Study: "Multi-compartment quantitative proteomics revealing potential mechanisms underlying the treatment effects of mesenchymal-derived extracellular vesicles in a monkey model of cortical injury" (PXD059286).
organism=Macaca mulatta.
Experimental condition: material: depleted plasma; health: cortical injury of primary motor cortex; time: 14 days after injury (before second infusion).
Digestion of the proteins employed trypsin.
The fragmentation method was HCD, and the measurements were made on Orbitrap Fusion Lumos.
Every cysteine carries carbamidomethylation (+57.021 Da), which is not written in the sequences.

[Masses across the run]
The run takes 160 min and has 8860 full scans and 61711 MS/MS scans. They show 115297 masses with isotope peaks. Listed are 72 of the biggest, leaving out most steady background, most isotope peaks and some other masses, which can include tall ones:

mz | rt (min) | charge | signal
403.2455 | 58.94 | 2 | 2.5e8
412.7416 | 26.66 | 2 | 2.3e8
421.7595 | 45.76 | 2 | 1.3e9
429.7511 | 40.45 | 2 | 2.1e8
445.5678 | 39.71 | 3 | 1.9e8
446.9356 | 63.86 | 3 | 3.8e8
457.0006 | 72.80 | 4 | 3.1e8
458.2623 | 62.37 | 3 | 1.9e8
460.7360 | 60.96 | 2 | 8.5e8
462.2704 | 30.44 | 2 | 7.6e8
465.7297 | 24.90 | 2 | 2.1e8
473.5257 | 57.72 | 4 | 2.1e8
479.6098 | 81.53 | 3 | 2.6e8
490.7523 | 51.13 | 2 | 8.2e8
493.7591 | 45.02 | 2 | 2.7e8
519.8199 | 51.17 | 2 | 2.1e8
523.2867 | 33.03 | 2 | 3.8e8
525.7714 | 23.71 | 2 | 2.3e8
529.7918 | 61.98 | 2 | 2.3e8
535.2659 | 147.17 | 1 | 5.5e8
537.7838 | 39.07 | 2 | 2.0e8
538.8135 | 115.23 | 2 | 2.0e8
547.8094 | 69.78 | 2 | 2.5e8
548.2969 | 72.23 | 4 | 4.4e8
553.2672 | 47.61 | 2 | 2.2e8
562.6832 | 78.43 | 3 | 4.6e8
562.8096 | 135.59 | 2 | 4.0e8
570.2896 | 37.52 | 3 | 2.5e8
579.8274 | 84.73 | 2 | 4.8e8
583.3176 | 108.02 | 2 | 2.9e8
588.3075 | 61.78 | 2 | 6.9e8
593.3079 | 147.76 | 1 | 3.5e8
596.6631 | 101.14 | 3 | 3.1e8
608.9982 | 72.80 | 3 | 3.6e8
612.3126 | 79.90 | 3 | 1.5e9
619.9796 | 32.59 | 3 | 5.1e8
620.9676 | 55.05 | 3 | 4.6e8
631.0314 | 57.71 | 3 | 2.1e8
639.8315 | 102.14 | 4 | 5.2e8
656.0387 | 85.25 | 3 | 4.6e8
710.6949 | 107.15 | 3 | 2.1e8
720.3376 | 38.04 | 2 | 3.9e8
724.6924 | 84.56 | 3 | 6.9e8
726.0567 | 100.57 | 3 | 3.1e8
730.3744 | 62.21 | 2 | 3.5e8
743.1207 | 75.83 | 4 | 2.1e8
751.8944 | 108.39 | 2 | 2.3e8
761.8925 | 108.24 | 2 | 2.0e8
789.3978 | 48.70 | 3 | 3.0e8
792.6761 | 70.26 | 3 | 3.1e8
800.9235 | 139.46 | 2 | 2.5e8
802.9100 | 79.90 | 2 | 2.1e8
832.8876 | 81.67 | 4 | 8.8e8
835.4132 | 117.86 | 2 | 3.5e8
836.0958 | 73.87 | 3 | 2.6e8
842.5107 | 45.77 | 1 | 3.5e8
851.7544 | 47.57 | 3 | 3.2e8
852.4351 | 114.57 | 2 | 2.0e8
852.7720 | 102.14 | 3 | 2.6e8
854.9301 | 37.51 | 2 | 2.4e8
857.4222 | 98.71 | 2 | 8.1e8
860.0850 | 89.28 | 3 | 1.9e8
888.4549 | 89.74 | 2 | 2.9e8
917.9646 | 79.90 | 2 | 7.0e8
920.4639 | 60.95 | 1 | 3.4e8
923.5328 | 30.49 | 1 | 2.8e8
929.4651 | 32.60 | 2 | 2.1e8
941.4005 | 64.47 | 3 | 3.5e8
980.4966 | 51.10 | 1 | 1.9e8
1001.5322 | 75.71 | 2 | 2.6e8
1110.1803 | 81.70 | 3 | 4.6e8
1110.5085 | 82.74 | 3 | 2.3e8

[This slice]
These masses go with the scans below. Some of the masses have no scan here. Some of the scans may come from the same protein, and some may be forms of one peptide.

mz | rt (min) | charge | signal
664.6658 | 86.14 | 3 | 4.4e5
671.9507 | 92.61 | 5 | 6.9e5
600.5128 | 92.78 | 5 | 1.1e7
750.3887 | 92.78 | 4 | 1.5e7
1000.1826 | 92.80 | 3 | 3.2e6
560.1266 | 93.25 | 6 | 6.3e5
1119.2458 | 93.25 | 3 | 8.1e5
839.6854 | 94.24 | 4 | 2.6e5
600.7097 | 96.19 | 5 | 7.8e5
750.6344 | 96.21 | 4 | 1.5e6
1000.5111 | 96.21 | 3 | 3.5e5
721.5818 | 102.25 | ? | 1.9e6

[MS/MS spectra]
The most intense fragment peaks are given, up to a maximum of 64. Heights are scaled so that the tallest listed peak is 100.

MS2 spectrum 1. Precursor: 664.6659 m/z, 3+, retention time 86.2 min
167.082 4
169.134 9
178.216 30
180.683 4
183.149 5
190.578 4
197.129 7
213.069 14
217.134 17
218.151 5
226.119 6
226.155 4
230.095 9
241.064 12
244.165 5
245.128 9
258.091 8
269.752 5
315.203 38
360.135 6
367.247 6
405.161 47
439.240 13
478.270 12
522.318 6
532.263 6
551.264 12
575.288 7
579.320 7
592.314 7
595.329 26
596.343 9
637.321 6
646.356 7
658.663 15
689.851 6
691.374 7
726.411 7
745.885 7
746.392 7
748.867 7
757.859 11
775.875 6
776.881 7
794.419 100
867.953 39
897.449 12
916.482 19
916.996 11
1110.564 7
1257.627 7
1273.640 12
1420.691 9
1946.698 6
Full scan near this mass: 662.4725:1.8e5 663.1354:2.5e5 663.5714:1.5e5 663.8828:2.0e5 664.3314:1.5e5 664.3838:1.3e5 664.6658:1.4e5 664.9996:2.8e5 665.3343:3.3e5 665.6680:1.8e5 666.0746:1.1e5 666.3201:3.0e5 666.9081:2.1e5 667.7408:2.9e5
Match: CPFPLRPDNGFVNYPAK (secure, 99%)
Source protein: Beta-2-glycoprotein 1 (EGK_08894, G7NJA8)
Peak identities: 218.151 [y2+], 315.203 [y3+], 478.270 [y4+], 592.314 [y5+], 691.374 [y6+], 745.885 [y13++], 794.419 [y14++], 867.953 [y15++], 916.482 [y16++], 258.091 [b2+], 405.161 [b3+], 757.859 [b13++], 575.288 [y5-NH3+], 748.867 [b13-H2O++], 230.095 [a2+], 658.663 [precursor-H2O+++], 217.134 [int PF-CO], 245.128 [int PF], 367.247 [int PLR], 746.392 [y13++ M+1]

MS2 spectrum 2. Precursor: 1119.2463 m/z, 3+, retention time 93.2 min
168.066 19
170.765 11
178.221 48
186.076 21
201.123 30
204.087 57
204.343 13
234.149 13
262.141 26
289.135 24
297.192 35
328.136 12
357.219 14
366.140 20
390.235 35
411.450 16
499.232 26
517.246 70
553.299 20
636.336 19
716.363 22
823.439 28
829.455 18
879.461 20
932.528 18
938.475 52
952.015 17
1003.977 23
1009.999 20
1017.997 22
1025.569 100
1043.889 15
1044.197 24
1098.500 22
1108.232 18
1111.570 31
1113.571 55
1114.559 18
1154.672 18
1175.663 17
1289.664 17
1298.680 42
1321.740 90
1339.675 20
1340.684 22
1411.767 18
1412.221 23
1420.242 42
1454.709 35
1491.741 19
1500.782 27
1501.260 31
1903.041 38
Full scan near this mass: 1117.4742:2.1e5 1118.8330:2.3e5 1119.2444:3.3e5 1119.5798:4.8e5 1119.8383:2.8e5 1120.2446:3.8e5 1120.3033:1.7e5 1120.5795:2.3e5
Match: EVKCPFPLRPDN(deam)GFVNYPAKPVLYYKDK (outside chance, 35%); else anything else (favoured, 65%)
Source protein: Beta-2-glycoprotein 1 (EGK_08894, G7NJA8), if the peptide is right
Peak identities: 262.141 [y2+], 390.235 [y3+], 553.299 [y4+], 716.363 [y5+], 829.455 [y6+], 1025.569 [y8+], 1321.740 [y11+], 1420.242 [y24++], 357.219 [b3+], 517.246 [b4+], 1339.675 [b11+], 1454.709 [b12+], 1017.997 [b17++], 1289.664 [y22-NH3++], 1491.741 [y25-NH3++], 499.232 [b4-H2O+], 201.123 [a2+], 1113.571 [precursor-NH3+++], 289.135 [int KC], 297.192 [int PAK], 636.336 [int PVLYY], 1340.684 [b11+ M+1]

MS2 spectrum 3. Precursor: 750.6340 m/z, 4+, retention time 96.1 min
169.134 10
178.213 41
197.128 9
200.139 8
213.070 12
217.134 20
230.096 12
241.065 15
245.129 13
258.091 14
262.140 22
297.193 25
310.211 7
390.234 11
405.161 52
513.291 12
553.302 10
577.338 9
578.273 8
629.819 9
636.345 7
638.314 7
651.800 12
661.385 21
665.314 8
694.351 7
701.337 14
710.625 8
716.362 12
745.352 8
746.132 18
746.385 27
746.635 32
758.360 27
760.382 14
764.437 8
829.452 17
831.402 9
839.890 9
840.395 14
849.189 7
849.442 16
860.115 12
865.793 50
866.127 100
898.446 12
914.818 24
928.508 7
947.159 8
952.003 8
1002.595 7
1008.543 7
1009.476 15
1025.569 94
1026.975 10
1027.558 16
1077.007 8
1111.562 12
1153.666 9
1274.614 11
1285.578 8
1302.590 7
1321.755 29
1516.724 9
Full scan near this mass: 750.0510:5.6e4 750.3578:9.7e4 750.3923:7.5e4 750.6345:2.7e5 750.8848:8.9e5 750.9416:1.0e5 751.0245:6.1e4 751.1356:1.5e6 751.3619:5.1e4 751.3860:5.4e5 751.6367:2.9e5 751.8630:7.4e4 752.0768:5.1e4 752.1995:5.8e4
Match: CPFPLRPDN(deam)GFVNYPAKPVLYYKDK (probable, 90%)
Source protein: Beta-2-glycoprotein 1 (EGK_08894, G7NJA8)
Peak identities: 262.140 [y2+], 390.234 [y3+], 553.302 [y4+], 716.362 [y5+], 829.452 [y6+], 928.508 [y7+], 1025.569 [y8+], 513.291 [y8++], 1153.666 [y9+], 577.338 [y9++], 1321.755 [y11+], 661.385 [y11++], 865.793 [y22+++], 914.818 [y23+++], 947.159 [y24+++], 710.625 [y24++++], 258.091 [b2+], 405.161 [b3+], 578.273 [b10++], 1302.590 [b11+], 651.800 [b11++], 701.337 [b12++], 758.360 [b13++], 839.890 [b14++], 1008.543 [y8-NH3+], 1285.578 [b11-NH3+], 230.096 [a2+], 746.132 [precursor-H2O++++], 746.385 [precursor-NH3++++], 169.134 [int PV-CO], 197.128 [int PV], 200.139 [int AK], 217.134 [int PF-CO], 245.129 [int PF], 297.193 [int PAK], 310.211 [int PVL], 636.345 [int PVLYY], 694.351 [int PLRPDN(deam)], 764.437 [int PVLYYK], 746.635 [precursor-NH3++++ M+1], 840.395 [b14++ M+1], 866.127 [y22+++ M+1]

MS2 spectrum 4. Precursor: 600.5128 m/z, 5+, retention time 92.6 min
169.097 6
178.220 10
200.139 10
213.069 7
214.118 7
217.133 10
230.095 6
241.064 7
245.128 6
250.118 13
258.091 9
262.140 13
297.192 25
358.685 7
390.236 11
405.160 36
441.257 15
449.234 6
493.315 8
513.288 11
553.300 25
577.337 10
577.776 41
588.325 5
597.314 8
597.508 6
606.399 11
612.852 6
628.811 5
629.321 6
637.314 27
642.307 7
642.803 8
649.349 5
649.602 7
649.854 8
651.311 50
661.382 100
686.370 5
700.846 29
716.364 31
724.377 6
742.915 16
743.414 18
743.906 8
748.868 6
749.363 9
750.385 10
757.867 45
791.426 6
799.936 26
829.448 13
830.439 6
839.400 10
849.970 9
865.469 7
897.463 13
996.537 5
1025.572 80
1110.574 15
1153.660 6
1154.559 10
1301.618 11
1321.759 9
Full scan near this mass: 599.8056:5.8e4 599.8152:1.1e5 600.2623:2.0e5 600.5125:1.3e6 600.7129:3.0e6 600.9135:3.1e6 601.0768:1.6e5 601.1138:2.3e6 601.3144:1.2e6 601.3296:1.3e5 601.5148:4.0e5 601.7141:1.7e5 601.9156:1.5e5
Against scan 3, this peptide measures about 0.98 Da lighter. Recurring here: scan 3's y5+, y6+, y8+, y8++, y9+, y9++, y11+ and y11++. Shifted by that mass, divided by the ion's charge: scan 3's b10++ to 577.776, b11+ to 1301.618, b11++ to 651.311, b12++ to 700.846, b13++ to 757.867.
Match: CPFPLRPDNGFVNYPAKPVLYYKDK (secure, 99%)
Source protein: Beta-2-glycoprotein 1 (EGK_08894, G7NJA8)
Peak identities: 262.140 [y2+], 390.236 [y3+], 553.300 [y4+], 716.364 [y5+], 358.685 [y5++], 829.448 [y6+], 1025.572 [y8+], 513.288 [y8++], 1153.660 [y9+], 577.337 [y9++], 612.852 [y10++], 1321.759 [y11+], 661.382 [y11++], 441.257 [y11+++], 742.915 [y12++], 799.936 [y13++], 865.469 [y22+++], 258.091 [b2+], 405.160 [b3+], 577.776 [b10++], 1301.618 [b11+], 651.311 [b11++], 700.846 [b12++], 757.867 [b13++], 839.400 [b14++], 791.426 [y13-NH3++], 642.307 [b11-H2O++], 642.803 [b11-NH3++], 748.868 [b13-H2O++], 230.095 [a2+], 750.385 [precursor++++], 169.097 [int PA], 200.139 [int AK], 214.118 [int VN], 217.133 [int PF-CO], 245.128 [int PF], 297.192 [int PAK], 493.315 [int PAKPV], 606.399 [int PAKPVL], 743.414 [y12++ M+1], 749.363 [b13-H2O++ M+1]

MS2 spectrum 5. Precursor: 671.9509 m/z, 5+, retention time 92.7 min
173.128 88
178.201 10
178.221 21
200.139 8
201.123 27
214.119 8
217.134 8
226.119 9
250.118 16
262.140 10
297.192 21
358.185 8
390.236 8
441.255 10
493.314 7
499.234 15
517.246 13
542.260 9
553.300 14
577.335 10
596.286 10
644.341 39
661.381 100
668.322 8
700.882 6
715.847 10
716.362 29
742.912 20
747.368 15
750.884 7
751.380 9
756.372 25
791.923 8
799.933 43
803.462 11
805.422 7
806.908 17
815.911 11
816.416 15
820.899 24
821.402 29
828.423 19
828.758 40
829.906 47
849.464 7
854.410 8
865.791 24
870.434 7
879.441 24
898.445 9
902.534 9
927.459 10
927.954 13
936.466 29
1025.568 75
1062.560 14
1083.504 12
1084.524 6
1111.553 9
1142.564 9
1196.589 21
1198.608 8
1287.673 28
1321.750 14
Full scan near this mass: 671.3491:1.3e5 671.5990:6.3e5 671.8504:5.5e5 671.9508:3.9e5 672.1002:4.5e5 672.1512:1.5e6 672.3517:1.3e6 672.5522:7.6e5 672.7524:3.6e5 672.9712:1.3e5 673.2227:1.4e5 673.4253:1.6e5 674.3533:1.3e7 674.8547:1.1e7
Relative to scan 3, this peptide measures about 356.21 Da heavier. The peaks in common include that scan's y3+, y4+, y5+, y8+, y9++, y11+, y11++ and y22+++. Shifted by that mass, divided by the ion's charge: scan 3's b10++ to 756.372 (b13++ here), b11++ to 829.906 (b14++ here), b12++ to 879.441 (b15++ here), b13++ to 936.466 (b16++ here).
Match: EVKCPFPLRPDN(deam)GFVNYPAKPVLYYKDK (favoured, 75%); else anything else (outside chance, 25%)
Source protein: Beta-2-glycoprotein 1 (EGK_08894, G7NJA8), if the peptide is right
Peak identities: 262.140 [y2+], 390.236 [y3+], 553.300 [y4+], 716.362 [y5+], 1025.568 [y8+], 577.335 [y9++], 1321.750 [y11+], 661.381 [y11++], 441.255 [y11+++], 742.912 [y12++], 799.933 [y13++], 849.464 [y14++], 865.791 [y22+++], 517.246 [b4+], 756.372 [b13++], 829.906 [b14++], 879.441 [b15++], 936.466 [b16++], 499.234 [b4-H2O+], 250.118 [b4-H2O++], 596.286 [b5-H2O+], 747.368 [b13-H2O++], 820.899 [b14-H2O++], 870.434 [b15-H2O++], 927.459 [b16-H2O++], 927.954 [b16-NH3++], 201.123 [a2+], 200.139 [int AK], 214.119 [int VN], 297.192 [int PAK], 493.314 [int PAKPV], 821.402 [b14-H2O++ M+1]

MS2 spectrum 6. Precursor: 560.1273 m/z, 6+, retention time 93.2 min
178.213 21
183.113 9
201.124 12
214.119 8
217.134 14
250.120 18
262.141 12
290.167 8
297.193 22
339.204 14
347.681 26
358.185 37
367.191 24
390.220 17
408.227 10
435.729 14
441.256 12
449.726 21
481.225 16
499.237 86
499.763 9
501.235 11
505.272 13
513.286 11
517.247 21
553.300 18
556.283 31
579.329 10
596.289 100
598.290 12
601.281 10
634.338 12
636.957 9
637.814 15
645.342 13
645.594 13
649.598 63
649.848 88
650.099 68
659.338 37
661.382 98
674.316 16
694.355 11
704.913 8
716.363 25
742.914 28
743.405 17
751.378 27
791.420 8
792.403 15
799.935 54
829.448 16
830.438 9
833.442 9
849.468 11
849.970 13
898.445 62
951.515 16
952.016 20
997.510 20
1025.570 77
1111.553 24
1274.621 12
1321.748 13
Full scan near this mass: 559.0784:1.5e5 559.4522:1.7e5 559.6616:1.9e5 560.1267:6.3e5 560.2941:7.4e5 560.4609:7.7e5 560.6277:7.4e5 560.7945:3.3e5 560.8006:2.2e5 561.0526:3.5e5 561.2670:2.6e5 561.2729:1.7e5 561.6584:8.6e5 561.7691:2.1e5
Against scan 3, the neutral mass is about 356.21 Da heavier. Recurring here: scan 3's y2+, y4+, y5+, y6+, y8+, y8++, y11+ and y11++.
Match: EVKCPFPLRPDN(deam)GFVNYPAKPVLYYKDK (favoured, 75%); else EVKCPFPLR(cit)PDNGFVNYPAKPVLYYKDK (outside chance, 5%); else anything else (outside chance, 20%)
These differ only in where the modification sits.
Source protein: Beta-2-glycoprotein 1 (EGK_08894, G7NJA8), if the peptide is right
Peak identities under the best match: 262.141 [y2+], 553.300 [y4+], 716.363 [y5+], 829.448 [y6+], 1025.570 [y8+], 513.286 [y8++], 1321.748 [y11+], 661.382 [y11++], 441.256 [y11+++], 742.914 [y12++], 799.935 [y13++], 849.468 [y14++], 951.515 [y16++], 833.442 [y21+++], 517.247 [b4+], 791.420 [y13-NH3++], 339.204 [b3-H2O+], 499.237 [b4-H2O+], 250.120 [b4-H2O++], 596.289 [b5-H2O+], 201.124 [a2+], 214.119 [int VN], 297.193 [int PAK], 579.329 [int PLRPD], 694.355 [int PLRPDN(deam)], 849.970 [y14++ M+1], 952.016 [y16++ M+1]

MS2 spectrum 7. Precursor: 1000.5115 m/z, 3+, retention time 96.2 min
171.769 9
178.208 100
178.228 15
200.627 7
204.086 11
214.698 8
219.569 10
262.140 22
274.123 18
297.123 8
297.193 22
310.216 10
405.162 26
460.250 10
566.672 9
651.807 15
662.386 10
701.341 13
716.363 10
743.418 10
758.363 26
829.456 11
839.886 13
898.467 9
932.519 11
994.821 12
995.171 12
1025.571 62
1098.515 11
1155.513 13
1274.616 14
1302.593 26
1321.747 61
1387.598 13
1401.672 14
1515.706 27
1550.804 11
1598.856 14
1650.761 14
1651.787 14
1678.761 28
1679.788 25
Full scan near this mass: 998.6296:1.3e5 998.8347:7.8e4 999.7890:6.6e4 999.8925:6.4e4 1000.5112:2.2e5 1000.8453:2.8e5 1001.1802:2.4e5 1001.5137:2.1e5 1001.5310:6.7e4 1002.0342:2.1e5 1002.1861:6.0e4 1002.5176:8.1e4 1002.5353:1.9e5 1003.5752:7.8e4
The same neutral mass as scan 3, in a different charge state and at about the same time. Recurring here: that scan's b12++, b13++, b14++, y2+, y5+, y6+, y8+ and y11+.
Match: CPFPLRPDN(deam)GFVNYPAKPVLYYKDK (probable, 85%); else anything else (outside chance, 15%)
Source protein: Beta-2-glycoprotein 1 (EGK_08894, G7NJA8)
Peak identities: 262.140 [y2+], 716.363 [y5+], 829.456 [y6+], 1025.571 [y8+], 1321.747 [y11+], 1598.856 [y13+], 405.162 [b3+], 1098.515 [b9+], 1155.513 [b10+], 1302.593 [b11+], 651.807 [b11++], 1401.672 [b12+], 701.341 [b12++], 1515.706 [b13+], 758.363 [b13++], 1678.761 [b14+], 839.886 [b14++], 994.821 [precursor-NH3+++], 297.193 [int PAK], 310.216 [int PVL]

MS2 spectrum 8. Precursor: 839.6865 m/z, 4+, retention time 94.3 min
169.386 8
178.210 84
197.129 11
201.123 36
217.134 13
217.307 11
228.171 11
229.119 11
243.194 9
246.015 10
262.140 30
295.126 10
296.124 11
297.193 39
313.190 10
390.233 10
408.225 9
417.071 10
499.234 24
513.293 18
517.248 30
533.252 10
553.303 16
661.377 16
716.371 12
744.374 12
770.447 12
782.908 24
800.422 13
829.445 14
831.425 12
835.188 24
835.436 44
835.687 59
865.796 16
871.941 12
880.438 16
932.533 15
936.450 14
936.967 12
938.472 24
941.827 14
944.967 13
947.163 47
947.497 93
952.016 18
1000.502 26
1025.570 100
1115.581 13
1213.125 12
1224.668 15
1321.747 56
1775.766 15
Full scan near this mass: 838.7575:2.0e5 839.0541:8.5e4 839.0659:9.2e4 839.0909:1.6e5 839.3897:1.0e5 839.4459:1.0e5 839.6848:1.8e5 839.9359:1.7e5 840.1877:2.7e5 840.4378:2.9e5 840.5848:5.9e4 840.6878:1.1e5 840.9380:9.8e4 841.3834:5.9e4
Against scan 7, the neutral mass is about 356.20 Da heavier. Recurring here: that scan's y2+, y5+, y6+, y8+ and y11+. Moved by the same mass, divided by the ion's charge: scan 7's b13++ to 936.450 (b16++ here).
Match: EVKCPFPLRPDNGFVN(deam)YPAKPVLYYKDK (favoured, 80%); else EVKCPFPLRPDN(deam)GFVNYPAKPVLYYKDK (outside chance, 15%)
These differ only in where the modification sits.
Source protein: Beta-2-glycoprotein 1 (EGK_08894, G7NJA8)
Peak identities under the best match: 262.140 [y2+], 390.233 [y3+], 553.303 [y4+], 716.371 [y5+], 829.445 [y6+], 1025.570 [y8+], 513.293 [y8++], 1321.747 [y11+], 661.377 [y11++], 800.422 [y13++], 952.016 [y16++], 865.796 [y22+++], 947.163 [y24+++], 1000.502 [y25+++], 229.119 [b2+], 517.248 [b4+], 1224.668 [b10+], 936.450 [b16++], 499.234 [b4-H2O+], 201.123 [a2+], 835.188 [precursor-H2O++++], 835.436 [precursor-NH3++++], 197.129 [int PV], 228.171 [int VK], 297.193 [int PAK], 533.252 [int KCPF], 835.687 [precursor-NH3++++ M+1], 947.497 [y24+++ M+1]

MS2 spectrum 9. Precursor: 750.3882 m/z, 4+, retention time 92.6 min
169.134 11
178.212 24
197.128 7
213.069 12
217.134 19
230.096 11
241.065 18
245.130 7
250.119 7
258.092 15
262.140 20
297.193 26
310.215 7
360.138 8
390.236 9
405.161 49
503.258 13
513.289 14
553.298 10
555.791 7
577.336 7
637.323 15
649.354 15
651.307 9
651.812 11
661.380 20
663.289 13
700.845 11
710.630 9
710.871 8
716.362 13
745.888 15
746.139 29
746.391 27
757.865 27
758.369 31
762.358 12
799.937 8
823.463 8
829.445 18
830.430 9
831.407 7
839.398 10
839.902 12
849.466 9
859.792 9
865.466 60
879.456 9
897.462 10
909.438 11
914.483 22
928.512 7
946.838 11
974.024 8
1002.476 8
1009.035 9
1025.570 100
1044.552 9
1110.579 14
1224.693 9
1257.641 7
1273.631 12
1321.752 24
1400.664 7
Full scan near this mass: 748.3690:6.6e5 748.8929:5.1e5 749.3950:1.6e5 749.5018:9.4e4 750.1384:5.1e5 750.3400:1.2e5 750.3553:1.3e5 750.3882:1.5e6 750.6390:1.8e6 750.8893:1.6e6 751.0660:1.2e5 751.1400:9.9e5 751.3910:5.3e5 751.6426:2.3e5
Same neutral mass as scan 4, in a different charge state and at about the same time. Recurring here: scan 4's y6+, y8+, y8++, y9++, y11+, y11++, y13++ and y22+++.
Match: CPFPLRPDNGFVNYPAKPVLYYKDK (secure, 99%)
Source protein: Beta-2-glycoprotein 1 (EGK_08894, G7NJA8)
Peak identities: 262.140 [y2+], 390.236 [y3+], 553.298 [y4+], 716.362 [y5+], 829.445 [y6+], 928.512 [y7+], 1025.570 [y8+], 513.289 [y8++], 577.336 [y9++], 1224.693 [y10+], 1321.752 [y11+], 661.380 [y11++], 799.937 [y13++], 849.466 [y14++], 865.466 [y22+++], 649.354 [y22++++], 914.483 [y23+++], 946.838 [y24+++], 258.092 [b2+], 405.161 [b3+], 651.307 [b11++], 1400.664 [b12+], 700.845 [b12++], 757.865 [b13++], 839.398 [b14++], 230.096 [a2+], 745.888 [precursor-H2O++++], 746.139 [precursor-NH3++++], 169.134 [int PV-CO], 197.128 [int PV], 217.134 [int PF-CO], 245.130 [int PF], 297.193 [int PAK], 310.215 [int PVL], 651.812 [b11++ M+1], 746.391 [precursor-NH3++++ M+1], 758.369 [b13++ M+1], 839.902 [b14++ M+1]

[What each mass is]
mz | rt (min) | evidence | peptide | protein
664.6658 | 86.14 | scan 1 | CPFPLRPDNGFVNYPAK | Beta-2-glycoprotein 1 (G7NJA8)
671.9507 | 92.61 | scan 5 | EVKCPFPLRPDN(deam)GFVNYPAKPVLYYKDK (uncertain) | Beta-2-glycoprotein 1 (G7NJA8), if the peptide is right
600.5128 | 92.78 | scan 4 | CPFPLRPDNGFVNYPAKPVLYYKDK | Beta-2-glycoprotein 1 (G7NJA8)
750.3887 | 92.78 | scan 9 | CPFPLRPDNGFVNYPAKPVLYYKDK | Beta-2-glycoprotein 1 (G7NJA8)
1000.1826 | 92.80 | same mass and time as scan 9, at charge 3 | CPFPLRPDNGFVNYPAKPVLYYKDK | Beta-2-glycoprotein 1 (G7NJA8)
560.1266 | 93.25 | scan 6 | EVKCPFPLRPDN(deam)GFVNYPAKPVLYYKDK (uncertain) | Beta-2-glycoprotein 1 (G7NJA8), if the peptide is right
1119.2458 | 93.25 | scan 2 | EVKCPFPLRPDN(deam)GFVNYPAKPVLYYKDK (only a guess) | Beta-2-glycoprotein 1 (G7NJA8), if the peptide is right
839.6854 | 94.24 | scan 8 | EVKCPFPLRPDNGFVN(deam)YPAKPVLYYKDK (site uncertain) | Beta-2-glycoprotein 1 (G7NJA8)
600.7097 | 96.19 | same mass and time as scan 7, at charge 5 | CPFPLRPDN(deam)GFVNYPAKPVLYYKDK | Beta-2-glycoprotein 1 (G7NJA8)
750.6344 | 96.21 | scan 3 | CPFPLRPDN(deam)GFVNYPAKPVLYYKDK | Beta-2-glycoprotein 1 (G7NJA8)
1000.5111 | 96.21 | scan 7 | CPFPLRPDN(deam)GFVNYPAKPVLYYKDK | Beta-2-glycoprotein 1 (G7NJA8)
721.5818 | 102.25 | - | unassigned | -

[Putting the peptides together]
- Scans 1, 3, 4, 7, 8 and 9: 3 peptides of Beta-2-glycoprotein 1 (EGK_08894, G7NJA8). These scans cover residues 202-229 of its 345 residues. Scans 2, 5 and 6 may belong here too.